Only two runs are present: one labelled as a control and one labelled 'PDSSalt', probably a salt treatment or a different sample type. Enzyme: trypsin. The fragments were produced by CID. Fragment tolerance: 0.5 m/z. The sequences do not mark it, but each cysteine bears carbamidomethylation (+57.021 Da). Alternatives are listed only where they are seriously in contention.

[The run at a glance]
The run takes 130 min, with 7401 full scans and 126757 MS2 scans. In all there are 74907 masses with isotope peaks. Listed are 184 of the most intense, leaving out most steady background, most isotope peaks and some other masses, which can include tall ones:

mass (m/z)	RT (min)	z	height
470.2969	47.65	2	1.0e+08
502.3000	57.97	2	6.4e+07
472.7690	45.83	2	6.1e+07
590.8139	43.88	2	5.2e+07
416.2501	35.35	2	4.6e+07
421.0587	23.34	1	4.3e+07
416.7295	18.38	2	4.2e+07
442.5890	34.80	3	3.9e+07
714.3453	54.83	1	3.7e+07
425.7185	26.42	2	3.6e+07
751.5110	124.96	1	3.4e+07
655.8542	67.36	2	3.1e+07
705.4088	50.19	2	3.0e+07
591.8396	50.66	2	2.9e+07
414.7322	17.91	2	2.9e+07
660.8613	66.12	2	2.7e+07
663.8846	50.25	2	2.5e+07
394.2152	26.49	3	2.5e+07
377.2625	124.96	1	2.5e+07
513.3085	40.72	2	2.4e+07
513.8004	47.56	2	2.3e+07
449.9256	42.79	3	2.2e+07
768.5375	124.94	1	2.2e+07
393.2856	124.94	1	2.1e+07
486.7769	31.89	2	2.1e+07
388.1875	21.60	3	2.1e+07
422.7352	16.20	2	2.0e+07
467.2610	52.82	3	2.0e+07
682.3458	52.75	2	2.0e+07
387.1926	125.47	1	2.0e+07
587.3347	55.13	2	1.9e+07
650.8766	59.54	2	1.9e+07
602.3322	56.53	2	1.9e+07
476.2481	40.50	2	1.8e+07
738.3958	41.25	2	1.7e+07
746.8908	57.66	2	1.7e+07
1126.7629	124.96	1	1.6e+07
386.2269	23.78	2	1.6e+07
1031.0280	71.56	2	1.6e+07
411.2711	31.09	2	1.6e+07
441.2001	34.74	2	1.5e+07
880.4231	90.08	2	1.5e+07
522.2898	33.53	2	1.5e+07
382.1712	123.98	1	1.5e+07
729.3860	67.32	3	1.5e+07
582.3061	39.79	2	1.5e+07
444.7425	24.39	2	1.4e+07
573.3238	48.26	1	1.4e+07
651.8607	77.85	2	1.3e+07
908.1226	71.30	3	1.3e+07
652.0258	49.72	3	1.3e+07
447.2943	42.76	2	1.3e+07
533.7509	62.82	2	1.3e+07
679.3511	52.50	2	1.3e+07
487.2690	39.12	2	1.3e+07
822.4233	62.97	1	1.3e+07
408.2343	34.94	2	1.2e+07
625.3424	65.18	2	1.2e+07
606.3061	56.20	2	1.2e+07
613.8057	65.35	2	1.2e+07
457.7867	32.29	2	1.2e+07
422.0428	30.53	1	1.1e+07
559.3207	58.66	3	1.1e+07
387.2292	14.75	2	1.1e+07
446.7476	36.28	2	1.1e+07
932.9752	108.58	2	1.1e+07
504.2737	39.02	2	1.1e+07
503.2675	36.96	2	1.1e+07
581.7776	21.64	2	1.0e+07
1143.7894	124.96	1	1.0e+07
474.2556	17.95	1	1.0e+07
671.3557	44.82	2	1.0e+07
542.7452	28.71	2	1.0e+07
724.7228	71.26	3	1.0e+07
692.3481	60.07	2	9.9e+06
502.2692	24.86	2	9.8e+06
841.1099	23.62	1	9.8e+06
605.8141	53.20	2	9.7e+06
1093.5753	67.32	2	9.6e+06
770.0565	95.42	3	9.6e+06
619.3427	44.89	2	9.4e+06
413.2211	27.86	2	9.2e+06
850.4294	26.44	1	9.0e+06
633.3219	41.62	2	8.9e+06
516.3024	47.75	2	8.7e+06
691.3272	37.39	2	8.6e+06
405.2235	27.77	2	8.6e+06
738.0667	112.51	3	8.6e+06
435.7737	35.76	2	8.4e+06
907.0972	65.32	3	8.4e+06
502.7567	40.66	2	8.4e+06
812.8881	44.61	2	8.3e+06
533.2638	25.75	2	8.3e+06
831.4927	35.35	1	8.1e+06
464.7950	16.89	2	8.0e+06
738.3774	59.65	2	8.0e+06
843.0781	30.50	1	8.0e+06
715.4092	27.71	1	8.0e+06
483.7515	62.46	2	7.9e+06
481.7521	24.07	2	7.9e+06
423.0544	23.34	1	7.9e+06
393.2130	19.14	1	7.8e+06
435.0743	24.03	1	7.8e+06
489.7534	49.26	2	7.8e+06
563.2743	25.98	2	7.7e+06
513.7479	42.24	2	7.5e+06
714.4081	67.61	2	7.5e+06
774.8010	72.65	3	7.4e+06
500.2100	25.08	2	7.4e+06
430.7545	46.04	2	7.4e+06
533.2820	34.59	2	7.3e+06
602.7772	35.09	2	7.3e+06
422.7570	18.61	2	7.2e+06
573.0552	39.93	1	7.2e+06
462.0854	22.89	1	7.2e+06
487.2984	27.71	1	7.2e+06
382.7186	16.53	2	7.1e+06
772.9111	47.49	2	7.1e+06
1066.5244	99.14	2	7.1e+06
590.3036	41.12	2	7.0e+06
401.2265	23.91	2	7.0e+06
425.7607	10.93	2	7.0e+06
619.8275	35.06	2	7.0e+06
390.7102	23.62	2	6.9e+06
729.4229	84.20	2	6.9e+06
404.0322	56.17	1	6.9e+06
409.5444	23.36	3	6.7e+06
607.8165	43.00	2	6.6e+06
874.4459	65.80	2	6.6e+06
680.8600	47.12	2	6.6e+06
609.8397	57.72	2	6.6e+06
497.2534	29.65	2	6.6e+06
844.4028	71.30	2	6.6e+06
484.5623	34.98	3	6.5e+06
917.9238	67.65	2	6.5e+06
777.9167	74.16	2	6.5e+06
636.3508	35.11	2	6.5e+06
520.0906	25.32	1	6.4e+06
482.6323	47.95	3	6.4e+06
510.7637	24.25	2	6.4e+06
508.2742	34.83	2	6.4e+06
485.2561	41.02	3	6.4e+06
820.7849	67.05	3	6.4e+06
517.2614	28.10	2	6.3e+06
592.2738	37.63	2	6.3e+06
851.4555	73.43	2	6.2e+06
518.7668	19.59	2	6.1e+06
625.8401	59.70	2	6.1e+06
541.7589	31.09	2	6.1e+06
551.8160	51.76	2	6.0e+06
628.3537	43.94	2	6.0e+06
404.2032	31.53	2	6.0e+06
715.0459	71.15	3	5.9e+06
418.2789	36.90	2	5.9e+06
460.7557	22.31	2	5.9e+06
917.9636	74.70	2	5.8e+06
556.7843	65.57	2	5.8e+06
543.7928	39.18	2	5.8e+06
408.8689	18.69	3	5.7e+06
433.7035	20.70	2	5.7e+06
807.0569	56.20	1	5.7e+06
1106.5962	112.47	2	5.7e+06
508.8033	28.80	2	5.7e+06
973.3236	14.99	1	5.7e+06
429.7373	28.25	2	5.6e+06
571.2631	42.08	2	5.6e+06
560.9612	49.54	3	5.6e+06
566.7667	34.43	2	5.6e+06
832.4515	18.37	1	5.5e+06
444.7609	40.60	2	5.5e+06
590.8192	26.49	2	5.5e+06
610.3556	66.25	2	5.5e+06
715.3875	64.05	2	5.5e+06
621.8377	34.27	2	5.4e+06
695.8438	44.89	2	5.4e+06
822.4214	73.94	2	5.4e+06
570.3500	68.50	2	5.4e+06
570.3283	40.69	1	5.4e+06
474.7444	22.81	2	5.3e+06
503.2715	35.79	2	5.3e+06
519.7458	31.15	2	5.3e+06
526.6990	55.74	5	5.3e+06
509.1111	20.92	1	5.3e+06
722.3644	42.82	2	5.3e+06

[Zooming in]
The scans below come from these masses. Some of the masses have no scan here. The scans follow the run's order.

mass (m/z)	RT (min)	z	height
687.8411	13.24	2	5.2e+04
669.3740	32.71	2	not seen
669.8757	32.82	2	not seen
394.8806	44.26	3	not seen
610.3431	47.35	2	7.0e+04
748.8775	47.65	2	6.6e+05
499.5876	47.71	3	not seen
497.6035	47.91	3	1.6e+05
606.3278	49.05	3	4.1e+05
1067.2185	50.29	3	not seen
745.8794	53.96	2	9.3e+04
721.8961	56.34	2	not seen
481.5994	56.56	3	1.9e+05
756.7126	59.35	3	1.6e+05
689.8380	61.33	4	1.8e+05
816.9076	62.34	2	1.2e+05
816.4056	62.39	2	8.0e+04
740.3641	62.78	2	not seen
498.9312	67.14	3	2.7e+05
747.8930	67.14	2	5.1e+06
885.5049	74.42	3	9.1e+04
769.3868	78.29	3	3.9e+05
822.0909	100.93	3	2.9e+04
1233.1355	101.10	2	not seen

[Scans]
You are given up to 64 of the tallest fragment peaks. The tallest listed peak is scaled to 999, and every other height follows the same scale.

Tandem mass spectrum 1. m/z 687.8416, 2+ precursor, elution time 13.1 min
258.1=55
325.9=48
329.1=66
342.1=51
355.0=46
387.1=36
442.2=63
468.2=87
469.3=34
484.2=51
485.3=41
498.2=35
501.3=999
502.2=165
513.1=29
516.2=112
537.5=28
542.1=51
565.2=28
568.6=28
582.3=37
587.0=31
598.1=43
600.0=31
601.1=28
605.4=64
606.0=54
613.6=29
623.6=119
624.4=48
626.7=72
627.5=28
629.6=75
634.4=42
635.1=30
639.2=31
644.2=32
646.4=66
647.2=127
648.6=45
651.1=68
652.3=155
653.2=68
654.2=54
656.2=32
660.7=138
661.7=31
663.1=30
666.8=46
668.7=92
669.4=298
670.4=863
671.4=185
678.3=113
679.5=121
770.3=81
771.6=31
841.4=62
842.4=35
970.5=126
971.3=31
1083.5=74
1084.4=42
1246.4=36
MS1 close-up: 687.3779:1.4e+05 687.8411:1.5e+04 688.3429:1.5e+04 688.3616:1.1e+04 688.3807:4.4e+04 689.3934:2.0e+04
Sequences that fit: no confident match

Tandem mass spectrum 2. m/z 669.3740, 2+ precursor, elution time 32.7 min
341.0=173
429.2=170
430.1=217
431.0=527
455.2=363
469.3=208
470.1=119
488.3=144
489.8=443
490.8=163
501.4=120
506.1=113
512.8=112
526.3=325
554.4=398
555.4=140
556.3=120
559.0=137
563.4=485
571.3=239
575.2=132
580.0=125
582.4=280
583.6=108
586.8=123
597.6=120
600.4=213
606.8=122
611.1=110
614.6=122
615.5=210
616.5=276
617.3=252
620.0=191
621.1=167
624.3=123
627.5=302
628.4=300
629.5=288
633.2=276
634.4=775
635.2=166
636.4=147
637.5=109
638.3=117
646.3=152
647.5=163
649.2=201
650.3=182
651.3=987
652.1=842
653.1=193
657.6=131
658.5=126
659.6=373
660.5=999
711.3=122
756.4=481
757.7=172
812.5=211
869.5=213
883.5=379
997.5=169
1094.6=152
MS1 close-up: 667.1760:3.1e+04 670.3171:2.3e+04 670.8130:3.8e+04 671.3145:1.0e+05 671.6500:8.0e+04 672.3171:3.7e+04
Sequences that fit:
1. LVQQIETAPNPK (prob. 99%)
Peak identities: 455.2 is y4+ | 526.3 is y5+ | 627.5 is y6+ | 756.4 is y7+ | 869.5 is y8+ | 997.5 is y9+ | 563.4 is y10++ | 469.3 is b4+ | 582.4 is b5+ | 812.5 is b7+ | 883.5 is b8+ | 1094.6 is b10+ | 554.4 is a5+ or y10-H2O++ | 660.5 is precursor-H2O++

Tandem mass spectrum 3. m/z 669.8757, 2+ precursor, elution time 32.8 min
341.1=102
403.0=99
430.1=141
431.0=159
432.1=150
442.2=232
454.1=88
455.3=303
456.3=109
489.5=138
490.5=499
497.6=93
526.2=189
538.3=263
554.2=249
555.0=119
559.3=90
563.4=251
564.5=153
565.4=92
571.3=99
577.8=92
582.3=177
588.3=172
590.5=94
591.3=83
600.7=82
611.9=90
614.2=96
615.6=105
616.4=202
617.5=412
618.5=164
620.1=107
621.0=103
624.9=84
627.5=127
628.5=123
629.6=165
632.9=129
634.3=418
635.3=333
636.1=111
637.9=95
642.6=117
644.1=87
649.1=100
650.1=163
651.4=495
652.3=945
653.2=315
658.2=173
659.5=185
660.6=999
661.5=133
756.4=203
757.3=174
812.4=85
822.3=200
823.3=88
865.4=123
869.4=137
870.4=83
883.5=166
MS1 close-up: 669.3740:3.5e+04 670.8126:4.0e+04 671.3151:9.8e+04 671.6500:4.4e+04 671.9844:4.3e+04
Sequences that fit:
1. LVQQIETAPNPK at M+1 (prob. 99%)
Peak identities: 455.3 is y4+ | 756.4 is y7+ | 869.4 is y8+ | 582.3 is b5+ | 812.4 is b7+ | 883.5 is b8+ | 660.6 is precursor-H2O++ | 456.3 is y4+ isotope | 870.4 is y8+ isotope

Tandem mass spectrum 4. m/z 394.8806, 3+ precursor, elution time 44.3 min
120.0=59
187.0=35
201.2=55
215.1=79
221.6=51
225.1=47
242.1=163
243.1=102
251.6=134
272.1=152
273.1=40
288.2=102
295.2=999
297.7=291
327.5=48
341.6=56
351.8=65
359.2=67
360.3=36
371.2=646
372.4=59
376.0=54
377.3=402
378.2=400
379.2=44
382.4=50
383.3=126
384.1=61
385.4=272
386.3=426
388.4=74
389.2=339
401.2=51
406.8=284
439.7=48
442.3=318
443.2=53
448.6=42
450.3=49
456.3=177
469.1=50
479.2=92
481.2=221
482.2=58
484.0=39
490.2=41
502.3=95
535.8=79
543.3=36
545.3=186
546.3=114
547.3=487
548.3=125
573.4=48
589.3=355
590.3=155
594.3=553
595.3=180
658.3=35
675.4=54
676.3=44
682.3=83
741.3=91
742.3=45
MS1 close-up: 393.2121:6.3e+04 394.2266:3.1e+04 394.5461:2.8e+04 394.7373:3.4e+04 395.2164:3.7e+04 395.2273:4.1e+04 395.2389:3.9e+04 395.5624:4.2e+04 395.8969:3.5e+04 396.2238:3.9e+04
Sequences that fit:
1. HDEVIFAVPR (prob. 99%)
Peak identities: 272.1 is y2+ | 371.2 is y3+ | 442.3 is y4+ | 589.3 is y5+ | 295.2 is y5++ | 351.8 is y6++ | 401.2 is y7++ | 481.2 is b4+ | 594.3 is b5+ | 297.7 is b5++ | 741.3 is b6+ | 406.8 is b7++ | 456.3 is b8++ | 225.1 is a2+ | 389.2 is precursor-H2O+++ | 120.0 is immonium F | 372.4 is y3+ isotope | 443.2 is y4+ isotope | 482.2 is b4+ isotope | 590.3 is y5+ isotope | 595.3 is b5+ isotope | 742.3 is b6+ isotope

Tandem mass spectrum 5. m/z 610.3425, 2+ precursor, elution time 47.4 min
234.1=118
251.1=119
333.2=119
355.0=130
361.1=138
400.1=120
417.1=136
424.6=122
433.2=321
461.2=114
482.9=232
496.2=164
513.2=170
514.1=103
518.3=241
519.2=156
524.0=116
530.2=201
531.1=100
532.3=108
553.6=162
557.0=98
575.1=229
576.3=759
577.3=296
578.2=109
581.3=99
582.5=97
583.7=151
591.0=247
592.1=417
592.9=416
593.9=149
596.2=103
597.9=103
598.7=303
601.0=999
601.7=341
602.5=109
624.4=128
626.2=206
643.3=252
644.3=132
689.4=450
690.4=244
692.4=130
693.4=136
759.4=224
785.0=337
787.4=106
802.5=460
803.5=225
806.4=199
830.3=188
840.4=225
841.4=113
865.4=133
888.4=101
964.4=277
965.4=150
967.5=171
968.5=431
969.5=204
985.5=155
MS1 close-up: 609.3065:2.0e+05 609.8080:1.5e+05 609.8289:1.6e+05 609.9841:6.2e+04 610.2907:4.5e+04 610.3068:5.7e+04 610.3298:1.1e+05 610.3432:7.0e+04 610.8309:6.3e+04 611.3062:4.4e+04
Sequences that fit:
1. YLIAGGIAGAASR (prob. 98%)
Peak identities: 333.2 is y3+ | 532.3 is y6+ | 830.3 is y10+ | 518.3 is b5+ | 433.2 is a4+ | 461.2 is y5+ or b4+ | 759.4 is y9+ or b8+ | 601.0 is precursor-H2O++

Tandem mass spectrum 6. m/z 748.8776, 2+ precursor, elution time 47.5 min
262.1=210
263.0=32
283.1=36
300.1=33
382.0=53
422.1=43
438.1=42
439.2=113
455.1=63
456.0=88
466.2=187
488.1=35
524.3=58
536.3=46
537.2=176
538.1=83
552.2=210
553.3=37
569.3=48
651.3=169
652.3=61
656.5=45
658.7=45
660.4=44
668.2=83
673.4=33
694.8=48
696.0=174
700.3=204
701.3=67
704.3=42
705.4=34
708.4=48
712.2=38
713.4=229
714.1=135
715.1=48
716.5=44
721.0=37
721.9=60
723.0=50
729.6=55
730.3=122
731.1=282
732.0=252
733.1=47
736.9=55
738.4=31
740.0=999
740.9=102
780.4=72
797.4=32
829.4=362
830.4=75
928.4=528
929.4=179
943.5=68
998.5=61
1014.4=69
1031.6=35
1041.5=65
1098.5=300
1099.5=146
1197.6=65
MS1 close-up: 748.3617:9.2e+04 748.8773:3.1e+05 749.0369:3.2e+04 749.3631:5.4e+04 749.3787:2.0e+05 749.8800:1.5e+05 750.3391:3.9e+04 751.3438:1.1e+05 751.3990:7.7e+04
Sequences that fit:
1. QGNVGIVEYAYQR (prob. 99%)
Peak identities: 466.2 is y3+ | 537.2 is y4+ | 700.3 is y5+ | 829.4 is y6+ | 928.4 is y7+ | 1041.5 is y8+ | 1098.5 is y9+ | 1197.6 is y10+ | 656.5 is y11++ | 300.1 is b3+ | 456.0 is b5+ | 569.3 is b6+ | 797.4 is b8+ | 1031.6 is b10+ | 283.1 is b3-NH3+ | 382.0 is b4-NH3+ | 439.2 is b5-NH3+ | 552.2 is b6-NH3+ | 651.3 is b7-NH3+ | 780.4 is b8-NH3+ | 1014.4 is b10-NH3+ | 740.0 is precursor-H2O++ | 538.1 is y4+ isotope | 553.3 is b6-NH3+ isotope | 652.3 is b7-NH3+ isotope | 701.3 is y5+ isotope | 830.4 is y6+ isotope | 929.4 is y7+ isotope | 1099.5 is y9+ isotope

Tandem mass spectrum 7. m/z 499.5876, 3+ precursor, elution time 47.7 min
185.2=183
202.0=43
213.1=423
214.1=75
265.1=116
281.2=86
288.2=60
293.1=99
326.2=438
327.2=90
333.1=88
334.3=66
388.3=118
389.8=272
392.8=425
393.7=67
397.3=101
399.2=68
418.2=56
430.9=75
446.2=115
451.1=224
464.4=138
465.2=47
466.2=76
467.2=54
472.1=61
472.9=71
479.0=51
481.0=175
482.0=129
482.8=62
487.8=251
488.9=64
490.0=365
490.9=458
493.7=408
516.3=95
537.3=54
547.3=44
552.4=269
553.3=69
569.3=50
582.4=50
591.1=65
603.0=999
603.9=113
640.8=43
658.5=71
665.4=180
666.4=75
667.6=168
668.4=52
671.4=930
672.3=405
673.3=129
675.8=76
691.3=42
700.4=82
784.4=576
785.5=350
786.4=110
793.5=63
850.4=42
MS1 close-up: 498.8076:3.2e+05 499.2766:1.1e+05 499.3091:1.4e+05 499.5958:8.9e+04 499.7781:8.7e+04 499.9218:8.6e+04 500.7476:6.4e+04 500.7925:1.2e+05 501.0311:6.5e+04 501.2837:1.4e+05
The same neutral mass as scan 6, at another charge and at about the same time. Recurring here: that scan's b6+, y3+, y4+ and y5+.
Sequences that fit:
1. QGNVGIVEYAYQR (prob. 90%)
Peak identities: 466.2 is y3+ | 537.3 is y4+ | 700.4 is y5+ | 569.3 is b6+ | 481.0 is b9++ | 516.3 is b10++ | 493.7 is precursor-H2O+++

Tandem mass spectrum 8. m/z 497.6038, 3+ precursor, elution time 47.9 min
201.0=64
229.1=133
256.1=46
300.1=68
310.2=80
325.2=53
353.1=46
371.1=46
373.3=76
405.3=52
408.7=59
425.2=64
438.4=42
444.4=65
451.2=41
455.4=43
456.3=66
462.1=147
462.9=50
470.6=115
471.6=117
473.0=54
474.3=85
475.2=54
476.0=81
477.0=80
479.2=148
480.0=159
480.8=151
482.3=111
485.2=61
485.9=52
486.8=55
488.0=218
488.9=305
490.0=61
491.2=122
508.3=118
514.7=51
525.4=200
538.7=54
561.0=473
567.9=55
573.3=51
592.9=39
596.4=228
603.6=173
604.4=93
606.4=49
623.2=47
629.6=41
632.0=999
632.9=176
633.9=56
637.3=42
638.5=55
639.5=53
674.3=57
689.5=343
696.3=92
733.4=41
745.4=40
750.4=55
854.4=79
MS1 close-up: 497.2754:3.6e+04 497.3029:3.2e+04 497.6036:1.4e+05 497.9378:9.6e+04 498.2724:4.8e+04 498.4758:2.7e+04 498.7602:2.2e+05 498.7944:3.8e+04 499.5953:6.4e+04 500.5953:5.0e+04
Sequences that fit:
1. IDAAAAEVLEPHVR (prob. 99%)
Peak identities: 508.3 is y4+ | 637.3 is y5+ | 750.4 is y6+ | 525.4 is y9++ | 561.0 is y10++ | 596.4 is y11++ | 632.0 is y12++ | 689.5 is y13++ | 229.1 is b2+ | 300.1 is b3+ | 854.4 is b9+ | 491.2 is y4-NH3+ | 480.8 is y8-H2O++ | 353.1 is b4-H2O+ | 201.0 is a2+

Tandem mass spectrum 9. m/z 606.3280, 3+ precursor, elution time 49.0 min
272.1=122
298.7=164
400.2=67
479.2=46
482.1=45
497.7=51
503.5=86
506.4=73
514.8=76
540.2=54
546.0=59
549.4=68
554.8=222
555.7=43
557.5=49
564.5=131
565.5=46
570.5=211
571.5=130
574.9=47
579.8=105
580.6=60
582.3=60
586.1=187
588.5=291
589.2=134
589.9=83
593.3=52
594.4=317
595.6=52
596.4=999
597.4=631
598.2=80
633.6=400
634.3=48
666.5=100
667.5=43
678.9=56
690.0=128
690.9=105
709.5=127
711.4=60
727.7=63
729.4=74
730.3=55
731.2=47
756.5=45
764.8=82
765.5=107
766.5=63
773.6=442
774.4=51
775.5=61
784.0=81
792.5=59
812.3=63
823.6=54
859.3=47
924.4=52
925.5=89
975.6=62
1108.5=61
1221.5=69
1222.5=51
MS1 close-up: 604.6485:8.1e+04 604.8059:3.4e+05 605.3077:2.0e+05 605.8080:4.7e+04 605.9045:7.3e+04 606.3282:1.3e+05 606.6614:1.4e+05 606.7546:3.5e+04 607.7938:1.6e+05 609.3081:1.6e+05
Sequences that fit:
1. IHPLPYADSNLPVQPR (prob. 99%)
Peak identities: 272.1 is y2+ | 400.2 is y3+ | 596.4 is y5+ | 298.7 is y5++ | 709.5 is y6+ | 823.6 is y7+ | 678.9 is y12++ | 784.0 is y14++ | 792.5 is b7+ | 497.7 is b9++ | 1108.5 is b10+ | 554.8 is b10++ | 773.6 is b14++ | 764.8 is b14-H2O++ or b14-NH3++

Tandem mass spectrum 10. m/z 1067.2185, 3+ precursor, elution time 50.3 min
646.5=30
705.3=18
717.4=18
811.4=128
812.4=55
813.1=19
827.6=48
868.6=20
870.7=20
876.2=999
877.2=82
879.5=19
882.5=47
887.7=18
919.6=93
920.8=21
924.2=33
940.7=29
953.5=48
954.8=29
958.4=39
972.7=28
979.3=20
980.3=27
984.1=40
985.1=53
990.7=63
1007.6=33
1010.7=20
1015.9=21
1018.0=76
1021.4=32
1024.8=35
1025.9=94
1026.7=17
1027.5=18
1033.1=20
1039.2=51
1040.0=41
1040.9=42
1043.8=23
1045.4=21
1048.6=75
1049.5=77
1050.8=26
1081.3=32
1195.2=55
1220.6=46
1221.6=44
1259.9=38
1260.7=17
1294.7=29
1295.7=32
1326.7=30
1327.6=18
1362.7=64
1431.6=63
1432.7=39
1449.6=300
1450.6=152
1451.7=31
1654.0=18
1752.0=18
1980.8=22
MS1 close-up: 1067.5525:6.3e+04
Sequences that fit:
1. QPEQQAPAPSDAAASPPPPAAPVAAAPAPVAAGTK (prob. 90%)
Peak identities: 811.4 is y9+ | 882.5 is y10+ | 953.5 is y11+ | 1654.0 is y19+ | 827.6 is y19++ | 876.2 is y20++ | 1025.9 is y24++ | 1259.9 is y29++ | 1449.6 is b15+ | 1039.2 is b22++ | 1195.2 is b26++ | 1007.6 is y12-NH3+ | 1431.6 is b15-H2O+ | 919.6 is y21++ or b19++ | 812.4 is y9+ isotope | 1432.7 is b15-H2O+ isotope | 1450.6 is b15+ isotope

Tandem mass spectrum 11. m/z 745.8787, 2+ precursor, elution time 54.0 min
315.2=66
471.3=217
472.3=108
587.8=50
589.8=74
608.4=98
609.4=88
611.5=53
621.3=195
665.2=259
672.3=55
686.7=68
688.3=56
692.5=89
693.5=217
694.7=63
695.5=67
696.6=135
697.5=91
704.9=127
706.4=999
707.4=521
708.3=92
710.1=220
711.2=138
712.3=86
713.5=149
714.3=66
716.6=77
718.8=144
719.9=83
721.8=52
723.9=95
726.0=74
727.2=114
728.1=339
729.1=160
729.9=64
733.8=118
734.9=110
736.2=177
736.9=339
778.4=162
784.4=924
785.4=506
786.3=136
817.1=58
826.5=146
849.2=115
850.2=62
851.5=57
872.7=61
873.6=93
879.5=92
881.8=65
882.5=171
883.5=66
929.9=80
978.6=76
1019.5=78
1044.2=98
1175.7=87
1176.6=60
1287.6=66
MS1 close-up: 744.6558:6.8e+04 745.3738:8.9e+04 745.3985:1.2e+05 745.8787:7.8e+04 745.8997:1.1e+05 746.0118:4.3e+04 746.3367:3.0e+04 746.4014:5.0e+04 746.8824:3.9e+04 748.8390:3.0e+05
Sequences that fit:
1. ALESAGLALGSDAMGK (prob. 90%)
Peak identities: 608.4 is y6+ | 665.2 is y7+ | 778.4 is y8+ | 849.2 is y9+ | 1019.5 is y11+ | 713.5 is b8+ | 826.5 is b9+ | 1287.6 is b14+ | 695.5 is b8-H2O+ | 736.9 is precursor-H2O++ | 714.3 is b8+ isotope | 850.2 is y9+ isotope

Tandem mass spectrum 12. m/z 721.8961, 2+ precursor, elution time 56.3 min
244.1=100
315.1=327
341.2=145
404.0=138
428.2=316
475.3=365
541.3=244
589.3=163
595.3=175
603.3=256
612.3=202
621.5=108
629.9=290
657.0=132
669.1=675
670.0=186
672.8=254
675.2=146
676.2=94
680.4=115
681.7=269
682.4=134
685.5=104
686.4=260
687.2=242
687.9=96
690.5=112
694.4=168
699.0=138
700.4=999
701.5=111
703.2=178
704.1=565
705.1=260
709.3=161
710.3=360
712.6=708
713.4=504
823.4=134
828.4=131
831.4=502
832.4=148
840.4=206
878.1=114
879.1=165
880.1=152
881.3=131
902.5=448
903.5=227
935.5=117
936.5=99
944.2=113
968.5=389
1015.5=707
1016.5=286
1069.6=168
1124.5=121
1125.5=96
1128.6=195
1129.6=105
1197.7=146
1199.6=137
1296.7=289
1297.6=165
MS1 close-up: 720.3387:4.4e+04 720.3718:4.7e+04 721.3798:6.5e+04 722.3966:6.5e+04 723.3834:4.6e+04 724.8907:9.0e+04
Sequences that fit:
1. NEAILADLQTQVK (prob. 99%)
Peak identities: 475.3 is y4+ | 603.3 is y5+ | 831.4 is y7+ | 902.5 is y8+ | 1015.5 is y9+ | 1128.6 is y10+ | 1199.6 is y11+ | 244.1 is b2+ | 315.1 is b3+ | 428.2 is b4+ | 541.3 is b5+ | 612.3 is b6+ | 840.4 is b8+ | 968.5 is b9+ | 1069.6 is b10+ | 1197.7 is b11+ | 1296.7 is b12+ | 595.3 is b6-NH3+ | 709.3 is b7-H2O+ | 710.3 is b7-NH3+ | 823.4 is b8-NH3+ | 712.6 is precursor-H2O++ | 832.4 is y7+ isotope | 903.5 is y8+ isotope | 1016.5 is y9+ isotope | 1129.6 is y10+ isotope | 1297.6 is b12+ isotope

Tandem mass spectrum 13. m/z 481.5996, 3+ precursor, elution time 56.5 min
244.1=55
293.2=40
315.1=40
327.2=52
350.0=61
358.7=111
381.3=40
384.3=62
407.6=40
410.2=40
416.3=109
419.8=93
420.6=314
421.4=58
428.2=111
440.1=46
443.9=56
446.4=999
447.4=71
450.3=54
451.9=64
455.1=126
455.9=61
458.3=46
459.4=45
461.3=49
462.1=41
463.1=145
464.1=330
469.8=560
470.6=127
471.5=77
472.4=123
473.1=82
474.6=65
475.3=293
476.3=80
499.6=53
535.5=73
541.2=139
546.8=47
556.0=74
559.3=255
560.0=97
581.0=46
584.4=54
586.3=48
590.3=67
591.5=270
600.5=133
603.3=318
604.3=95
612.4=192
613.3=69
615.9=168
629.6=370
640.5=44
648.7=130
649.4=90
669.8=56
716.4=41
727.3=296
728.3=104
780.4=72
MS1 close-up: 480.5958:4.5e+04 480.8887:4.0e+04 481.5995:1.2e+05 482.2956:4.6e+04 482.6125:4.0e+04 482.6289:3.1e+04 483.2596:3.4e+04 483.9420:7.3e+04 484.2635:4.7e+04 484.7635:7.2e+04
The same neutral mass as scan 12, at another charge and at about the same time. The peaks in common include scan 12's b2+, b3+, b4+, b5+, b6+, y4+ and y5+.
Sequences that fit:
1. NEAILADLQTQVK (prob. 99%)
Peak identities: 475.3 is y4+ | 603.3 is y5+ | 716.4 is y6+ | 358.7 is y6++ | 416.3 is y7++ | 451.9 is y8++ | 600.5 is y11++ | 244.1 is b2+ | 315.1 is b3+ | 428.2 is b4+ | 541.2 is b5+ | 612.4 is b6+ | 727.3 is b7+ | 420.6 is b8++ | 586.3 is y5-NH3+ | 591.5 is y11-H2O++ | 410.2 is b4-H2O+ | 476.3 is y4+ isotope | 604.3 is y5+ isotope | 613.3 is b6+ isotope | 728.3 is b7+ isotope

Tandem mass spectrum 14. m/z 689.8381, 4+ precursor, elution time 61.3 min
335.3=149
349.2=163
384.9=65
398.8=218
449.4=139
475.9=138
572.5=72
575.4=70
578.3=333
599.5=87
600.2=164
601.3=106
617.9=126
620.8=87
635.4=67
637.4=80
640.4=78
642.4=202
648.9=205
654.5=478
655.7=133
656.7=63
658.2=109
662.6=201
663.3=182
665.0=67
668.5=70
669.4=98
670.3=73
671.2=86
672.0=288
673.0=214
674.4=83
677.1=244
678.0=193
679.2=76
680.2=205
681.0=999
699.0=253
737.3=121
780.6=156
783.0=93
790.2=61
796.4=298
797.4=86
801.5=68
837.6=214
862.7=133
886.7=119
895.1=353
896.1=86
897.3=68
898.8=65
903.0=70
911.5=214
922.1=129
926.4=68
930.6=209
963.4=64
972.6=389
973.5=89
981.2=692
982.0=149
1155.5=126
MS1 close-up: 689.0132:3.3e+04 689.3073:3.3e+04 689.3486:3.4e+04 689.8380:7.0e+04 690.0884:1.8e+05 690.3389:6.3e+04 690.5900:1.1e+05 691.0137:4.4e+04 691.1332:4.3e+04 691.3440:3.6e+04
Sequences that fit:
1. HYIWPVTADNYLQPSTSVVDDAHK (prob. 90%)
Peak identities: 1155.5 is y11+ | 578.3 is y11++ | 642.4 is y12++ | 699.0 is y13++ | 780.6 is y14++ | 837.6 is y15++ | 895.1 is y16++ | 930.6 is y17++ | 620.8 is y17+++ | 981.2 is y18++ | 654.5 is y18+++ | 600.2 is b4+ | 349.2 is b5++ | 796.4 is b6+ | 398.8 is b6++ | 449.4 is b7++ | 599.5 is b10++ | 681.0 is b11++ | 737.3 is b12++ | 801.5 is b13++ | 797.4 is b6+ isotope

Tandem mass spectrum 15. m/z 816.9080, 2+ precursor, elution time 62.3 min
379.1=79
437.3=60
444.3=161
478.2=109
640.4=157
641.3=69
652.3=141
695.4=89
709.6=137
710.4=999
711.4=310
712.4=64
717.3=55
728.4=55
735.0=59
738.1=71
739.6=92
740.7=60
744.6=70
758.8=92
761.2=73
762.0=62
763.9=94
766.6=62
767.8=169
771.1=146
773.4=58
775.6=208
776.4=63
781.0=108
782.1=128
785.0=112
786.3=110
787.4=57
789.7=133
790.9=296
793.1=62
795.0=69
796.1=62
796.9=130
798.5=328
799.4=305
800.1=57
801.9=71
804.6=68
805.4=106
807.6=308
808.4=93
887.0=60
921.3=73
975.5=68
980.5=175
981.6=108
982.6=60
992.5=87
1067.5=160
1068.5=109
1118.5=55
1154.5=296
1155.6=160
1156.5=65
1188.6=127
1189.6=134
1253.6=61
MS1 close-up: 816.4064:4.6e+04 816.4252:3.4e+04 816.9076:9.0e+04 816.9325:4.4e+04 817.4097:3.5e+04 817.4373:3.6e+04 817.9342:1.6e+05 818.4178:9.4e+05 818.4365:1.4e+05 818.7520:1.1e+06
Sequences that fit:
1. SGYAVSSPVFAEYVR at M+1 (prob. 85%)
Peak identities: 437.3 is y3+ | 980.5 is y8+ | 1067.5 is y9+ | 1154.5 is y10+ | 1253.6 is y11+ | 744.6 is y13++ | 379.1 is b4+ | 478.2 is b5+ | 652.3 is b7+ | 807.6 is precursor-H2O++ | 981.6 is y8+ isotope | 1068.5 is y9+ isotope | 1155.6 is y10+ isotope

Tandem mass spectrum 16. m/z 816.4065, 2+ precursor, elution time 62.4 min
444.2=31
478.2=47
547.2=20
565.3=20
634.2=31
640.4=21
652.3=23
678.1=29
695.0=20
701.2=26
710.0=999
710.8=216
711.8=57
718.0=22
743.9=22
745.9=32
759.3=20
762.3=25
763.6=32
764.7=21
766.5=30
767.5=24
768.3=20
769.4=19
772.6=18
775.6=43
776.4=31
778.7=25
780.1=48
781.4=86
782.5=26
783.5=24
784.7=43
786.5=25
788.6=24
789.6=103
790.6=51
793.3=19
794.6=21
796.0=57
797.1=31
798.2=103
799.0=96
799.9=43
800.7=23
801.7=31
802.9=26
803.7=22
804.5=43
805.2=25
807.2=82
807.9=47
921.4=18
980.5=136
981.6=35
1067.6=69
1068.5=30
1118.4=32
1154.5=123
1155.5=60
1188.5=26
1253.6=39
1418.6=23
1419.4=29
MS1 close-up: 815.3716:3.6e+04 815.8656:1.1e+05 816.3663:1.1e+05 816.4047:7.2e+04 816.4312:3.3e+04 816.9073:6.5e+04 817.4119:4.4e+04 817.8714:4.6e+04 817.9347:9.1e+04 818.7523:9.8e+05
Sequences that fit:
1. SGYAVSSPVFAEYVR (prob. 90%)
Peak identities: 980.5 is y8+ | 1067.6 is y9+ | 1154.5 is y10+ | 1253.6 is y11+ | 478.2 is b5+ | 565.3 is b6+ | 652.3 is b7+ | 547.2 is b6-H2O+ | 634.2 is b7-H2O+ | 807.2 is precursor-H2O++ | 981.6 is y8+ isotope | 1068.5 is y9+ isotope | 1155.5 is y10+ isotope

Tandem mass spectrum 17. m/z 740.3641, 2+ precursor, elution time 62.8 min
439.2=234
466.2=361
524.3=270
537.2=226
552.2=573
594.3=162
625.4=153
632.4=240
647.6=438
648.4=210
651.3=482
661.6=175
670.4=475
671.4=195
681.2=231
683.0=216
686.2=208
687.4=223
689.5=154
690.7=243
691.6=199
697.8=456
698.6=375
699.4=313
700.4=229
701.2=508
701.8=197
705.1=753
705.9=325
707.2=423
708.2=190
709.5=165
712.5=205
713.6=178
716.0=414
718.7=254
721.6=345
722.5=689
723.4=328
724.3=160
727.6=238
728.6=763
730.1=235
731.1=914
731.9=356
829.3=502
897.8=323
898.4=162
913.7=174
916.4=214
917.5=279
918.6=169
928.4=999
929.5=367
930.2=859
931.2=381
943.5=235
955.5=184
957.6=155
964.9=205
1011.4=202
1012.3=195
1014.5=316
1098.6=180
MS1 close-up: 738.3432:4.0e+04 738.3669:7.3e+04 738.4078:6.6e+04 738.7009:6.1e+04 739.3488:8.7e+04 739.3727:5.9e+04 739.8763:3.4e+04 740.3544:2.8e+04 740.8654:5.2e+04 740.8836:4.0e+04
Relative to scan 6, the neutral mass is about 17.03 Da lighter. The peaks in common include scan 6's y3+, y4+, y5+, y6+, y7+ and y9+. Moved by the same mass: that scan's b5+ to 439.2, b6+ to 552.2, b10+ to 1014.5.
Sequences that fit:
1. (-17.03)-QGNVGIVEYAYQR (prob. 99%)
Peak identities: 466.2 is y3+ | 537.2 is y4+ | 700.4 is y5+ | 829.3 is y6+ | 928.4 is y7+ | 1098.6 is y9+ | 439.2 is b5+ | 552.2 is b6+ | 651.3 is b7+ | 943.5 is b9+ | 1014.5 is b10+ | 524.3 is a6+ | 731.1 is precursor-H2O++ | 929.5 is y7+ isotope

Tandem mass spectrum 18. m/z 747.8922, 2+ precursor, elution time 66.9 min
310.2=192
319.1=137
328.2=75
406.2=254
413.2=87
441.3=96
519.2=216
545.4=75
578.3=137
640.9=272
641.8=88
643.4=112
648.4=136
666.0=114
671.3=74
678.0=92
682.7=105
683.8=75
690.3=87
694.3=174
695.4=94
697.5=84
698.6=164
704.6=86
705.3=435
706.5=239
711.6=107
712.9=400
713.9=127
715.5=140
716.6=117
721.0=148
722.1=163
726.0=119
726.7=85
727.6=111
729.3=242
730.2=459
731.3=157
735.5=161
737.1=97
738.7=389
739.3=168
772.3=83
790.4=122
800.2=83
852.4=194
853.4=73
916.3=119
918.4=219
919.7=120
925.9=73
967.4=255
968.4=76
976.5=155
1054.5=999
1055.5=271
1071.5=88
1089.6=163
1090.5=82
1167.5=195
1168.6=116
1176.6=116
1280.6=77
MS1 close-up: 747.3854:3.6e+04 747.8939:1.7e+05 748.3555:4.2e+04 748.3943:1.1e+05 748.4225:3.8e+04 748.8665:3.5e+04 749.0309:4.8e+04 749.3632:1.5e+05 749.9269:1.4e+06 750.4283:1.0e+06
Sequences that fit:
1. ITLISDFGEISGSR (prob. 99%)
Peak identities: 319.1 is y3+ | 406.2 is y4+ | 519.2 is y5+ | 648.4 is y6+ | 705.3 is y7+ | 852.4 is y8+ | 967.4 is y9+ | 1054.5 is y10+ | 1167.5 is y11+ | 1280.6 is y12+ | 640.9 is y12++ | 328.2 is b3+ | 441.3 is b4+ | 643.4 is b6+ | 790.4 is b7+ | 976.5 is b9+ | 1089.6 is b10+ | 1176.6 is b11+ | 310.2 is b3-H2O+ | 772.3 is b7-H2O+ | 1071.5 is b10-H2O+ | 413.2 is a4+ | 738.7 is precursor-H2O++ | 706.5 is y7+ isotope | 853.4 is y8+ isotope | 968.4 is y9+ isotope | 1055.5 is y10+ isotope | 1090.5 is b10+ isotope | 1168.6 is y11+ isotope

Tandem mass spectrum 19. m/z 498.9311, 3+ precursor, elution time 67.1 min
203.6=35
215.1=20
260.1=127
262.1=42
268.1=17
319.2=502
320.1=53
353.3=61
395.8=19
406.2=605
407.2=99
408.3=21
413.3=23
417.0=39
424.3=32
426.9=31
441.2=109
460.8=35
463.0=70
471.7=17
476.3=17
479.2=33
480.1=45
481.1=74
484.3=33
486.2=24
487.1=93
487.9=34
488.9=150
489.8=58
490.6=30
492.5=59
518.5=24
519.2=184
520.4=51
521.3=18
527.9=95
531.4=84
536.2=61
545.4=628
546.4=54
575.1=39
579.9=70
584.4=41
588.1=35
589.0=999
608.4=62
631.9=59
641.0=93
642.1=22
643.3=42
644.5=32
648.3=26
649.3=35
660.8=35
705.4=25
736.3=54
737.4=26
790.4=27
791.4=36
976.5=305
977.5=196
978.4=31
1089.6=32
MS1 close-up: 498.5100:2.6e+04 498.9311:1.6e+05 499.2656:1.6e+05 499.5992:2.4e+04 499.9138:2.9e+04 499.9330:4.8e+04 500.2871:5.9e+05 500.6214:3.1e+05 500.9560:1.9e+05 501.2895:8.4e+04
Same neutral mass as scan 18, at another charge and at about the same time. The peaks in common include that scan's b9+, b10+, y3+, y4+, y5+, y6+, y7+ and y12++.
Sequences that fit:
1. ITLISDFGEISGSR (prob. 99%)
Peak identities: 262.1 is y2+ | 319.2 is y3+ | 406.2 is y4+ | 519.2 is y5+ | 260.1 is y5++ | 648.3 is y6+ | 705.4 is y7+ | 353.3 is y7++ | 426.9 is y8++ | 484.3 is y9++ | 527.9 is y10++ | 584.4 is y11++ | 641.0 is y12++ | 215.1 is b2+ | 441.2 is b4+ | 643.3 is b6+ | 790.4 is b7+ | 976.5 is b9+ | 488.9 is b9++ | 1089.6 is b10+ | 545.4 is b10++ | 589.0 is b11++ | 660.8 is b13++ | 413.3 is a4+ | 407.2 is y4+ isotope | 520.4 is y5+ isotope | 977.5 is b9+ isotope

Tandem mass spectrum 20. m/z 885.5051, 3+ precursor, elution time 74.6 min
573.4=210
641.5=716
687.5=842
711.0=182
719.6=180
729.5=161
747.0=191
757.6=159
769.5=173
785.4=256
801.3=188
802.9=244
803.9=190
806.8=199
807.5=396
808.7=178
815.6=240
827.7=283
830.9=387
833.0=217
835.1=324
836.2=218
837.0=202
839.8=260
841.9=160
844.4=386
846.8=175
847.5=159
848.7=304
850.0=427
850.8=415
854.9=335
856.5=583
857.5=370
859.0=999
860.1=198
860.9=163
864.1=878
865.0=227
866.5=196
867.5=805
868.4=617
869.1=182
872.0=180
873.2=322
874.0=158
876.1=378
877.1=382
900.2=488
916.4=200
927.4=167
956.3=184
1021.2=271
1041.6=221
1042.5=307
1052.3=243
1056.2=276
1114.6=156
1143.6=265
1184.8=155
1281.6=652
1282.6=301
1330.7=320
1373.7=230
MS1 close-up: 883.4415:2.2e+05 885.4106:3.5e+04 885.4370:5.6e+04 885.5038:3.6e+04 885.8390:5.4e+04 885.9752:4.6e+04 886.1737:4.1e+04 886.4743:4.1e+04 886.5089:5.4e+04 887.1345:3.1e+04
Sequences that fit:
1. LVRPPVVWVVVEPAADAPATAEVLR (prob. 90%)
Peak identities: 856.5 is y8+ | 927.4 is y9+ | 1042.5 is y10+ | 1281.6 is y13+ | 641.5 is y13++ | 854.9 is y17++ | 1143.6 is y22++ | 573.4 is b10++ | 1373.7 is b12+ | 687.5 is b12++ | 807.5 is b15++ | 900.2 is b17++ | 857.5 is y8+ isotope | 1282.6 is y13+ isotope

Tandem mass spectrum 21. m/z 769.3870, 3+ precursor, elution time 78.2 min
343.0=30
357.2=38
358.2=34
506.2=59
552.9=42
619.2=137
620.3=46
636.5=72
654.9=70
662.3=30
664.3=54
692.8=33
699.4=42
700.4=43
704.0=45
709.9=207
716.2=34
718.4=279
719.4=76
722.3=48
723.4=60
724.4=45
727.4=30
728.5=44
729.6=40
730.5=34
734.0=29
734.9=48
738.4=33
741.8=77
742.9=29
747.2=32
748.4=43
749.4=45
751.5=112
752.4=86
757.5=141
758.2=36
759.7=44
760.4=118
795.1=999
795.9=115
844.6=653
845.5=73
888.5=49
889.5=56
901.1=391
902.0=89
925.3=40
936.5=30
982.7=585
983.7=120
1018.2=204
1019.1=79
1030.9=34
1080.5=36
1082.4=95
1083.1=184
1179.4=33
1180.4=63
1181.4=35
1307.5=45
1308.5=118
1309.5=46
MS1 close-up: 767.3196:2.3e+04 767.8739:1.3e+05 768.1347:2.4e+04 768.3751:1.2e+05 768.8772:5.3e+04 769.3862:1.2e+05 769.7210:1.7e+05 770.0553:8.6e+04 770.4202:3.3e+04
Sequences that fit:
1. AAEAYLVGLFEDTNLCAIHAK (prob. 99%)
Peak identities: 699.4 is y6+ | 636.5 is y11++ | 709.9 is y12++ | 795.1 is y14++ | 844.6 is y15++ | 901.1 is y16++ | 982.7 is y17++ | 1018.2 is y18++ | 1082.4 is y19++ | 506.2 is b5+ | 619.2 is b6+ | 718.4 is b7+ | 888.5 is b9+ | 700.4 is b7-H2O+ | 757.5 is y13-H2O++ or b8-H2O+ | 620.3 is b6+ isotope | 719.4 is b7+ isotope

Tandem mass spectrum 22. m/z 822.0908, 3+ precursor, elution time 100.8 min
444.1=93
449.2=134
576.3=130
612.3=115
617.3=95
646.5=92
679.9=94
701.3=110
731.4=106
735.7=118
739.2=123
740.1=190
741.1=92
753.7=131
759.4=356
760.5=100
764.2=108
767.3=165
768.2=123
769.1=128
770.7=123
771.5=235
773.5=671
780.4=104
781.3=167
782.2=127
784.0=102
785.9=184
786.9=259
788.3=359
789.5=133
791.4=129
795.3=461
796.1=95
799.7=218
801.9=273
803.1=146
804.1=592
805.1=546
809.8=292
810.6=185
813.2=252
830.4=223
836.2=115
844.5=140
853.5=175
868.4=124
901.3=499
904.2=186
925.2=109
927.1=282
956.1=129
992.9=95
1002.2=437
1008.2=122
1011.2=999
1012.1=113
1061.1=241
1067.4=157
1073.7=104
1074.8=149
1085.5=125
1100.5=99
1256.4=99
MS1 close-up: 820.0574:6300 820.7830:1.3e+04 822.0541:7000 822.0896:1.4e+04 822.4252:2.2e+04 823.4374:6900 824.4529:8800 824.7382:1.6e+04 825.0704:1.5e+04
Sequences that fit:
1. DLSQPIDVPVLDATVAAFYGTGSK (prob. 90%)
Peak identities: 449.2 is y5+ | 612.3 is y6+ | 759.4 is y7+ | 830.4 is y8+ | 901.3 is y9+ | 1011.2 is y20++ | 444.1 is b4+ | 868.4 is b8+ | 853.5 is b17++ | 927.1 is b18++ | 1002.2 is y20-H2O++ | 773.5 is b15-H2O++ | 760.5 is y7+ isotope

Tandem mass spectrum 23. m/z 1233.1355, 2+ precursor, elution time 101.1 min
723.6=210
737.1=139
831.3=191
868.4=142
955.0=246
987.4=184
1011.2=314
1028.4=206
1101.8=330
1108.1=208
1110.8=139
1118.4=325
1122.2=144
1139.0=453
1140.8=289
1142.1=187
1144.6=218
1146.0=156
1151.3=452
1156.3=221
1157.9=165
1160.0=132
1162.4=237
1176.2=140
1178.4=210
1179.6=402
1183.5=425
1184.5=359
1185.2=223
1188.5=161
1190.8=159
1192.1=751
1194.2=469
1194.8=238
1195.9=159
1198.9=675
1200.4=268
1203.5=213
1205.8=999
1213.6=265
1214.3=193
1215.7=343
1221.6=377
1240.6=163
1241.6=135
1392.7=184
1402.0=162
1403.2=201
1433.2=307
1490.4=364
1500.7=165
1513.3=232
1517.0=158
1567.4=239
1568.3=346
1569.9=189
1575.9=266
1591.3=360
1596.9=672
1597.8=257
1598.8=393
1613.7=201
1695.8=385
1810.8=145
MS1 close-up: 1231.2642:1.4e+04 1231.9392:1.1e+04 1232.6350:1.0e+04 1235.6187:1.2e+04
Sequences that fit:
1. PSPAGALEEEVLGGGNEATQKRVR (prob. 80%)
Peak identities: 987.4 is y8+ | 1101.8 is y9+ | 1215.7 is y11+ | 1613.7 is y15+ | 723.6 is b8+

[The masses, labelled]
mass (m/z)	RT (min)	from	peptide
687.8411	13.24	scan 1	unknown
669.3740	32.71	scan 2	LVQQIETAPNPK
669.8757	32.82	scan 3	LVQQIETAPNPK at M+1
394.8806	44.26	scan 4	HDEVIFAVPR
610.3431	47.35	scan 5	YLIAGGIAGAASR
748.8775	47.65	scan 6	QGNVGIVEYAYQR
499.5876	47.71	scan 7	QGNVGIVEYAYQR
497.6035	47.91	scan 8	IDAAAAEVLEPHVR
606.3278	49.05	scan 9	IHPLPYADSNLPVQPR
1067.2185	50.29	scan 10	QPEQQAPAPSDAAASPPPPAAPVAAAPAPVAAGTK
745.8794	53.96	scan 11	ALESAGLALGSDAMGK
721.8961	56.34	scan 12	NEAILADLQTQVK
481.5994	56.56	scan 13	NEAILADLQTQVK
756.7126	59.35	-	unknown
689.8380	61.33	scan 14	HYIWPVTADNYLQPSTSVVDDAHK
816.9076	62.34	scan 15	SGYAVSSPVFAEYVR at M+1
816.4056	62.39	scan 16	SGYAVSSPVFAEYVR
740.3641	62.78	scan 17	(-17.03)-QGNVGIVEYAYQR
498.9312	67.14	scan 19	ITLISDFGEISGSR
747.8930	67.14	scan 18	ITLISDFGEISGSR
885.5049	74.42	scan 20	LVRPPVVWVVVEPAADAPATAEVLR
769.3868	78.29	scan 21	AAEAYLVGLFEDTNLCAIHAK
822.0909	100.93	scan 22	DLSQPIDVPVLDATVAAFYGTGSK
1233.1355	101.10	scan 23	PSPAGALEEEVLGGGNEATQKRVR (uncertain)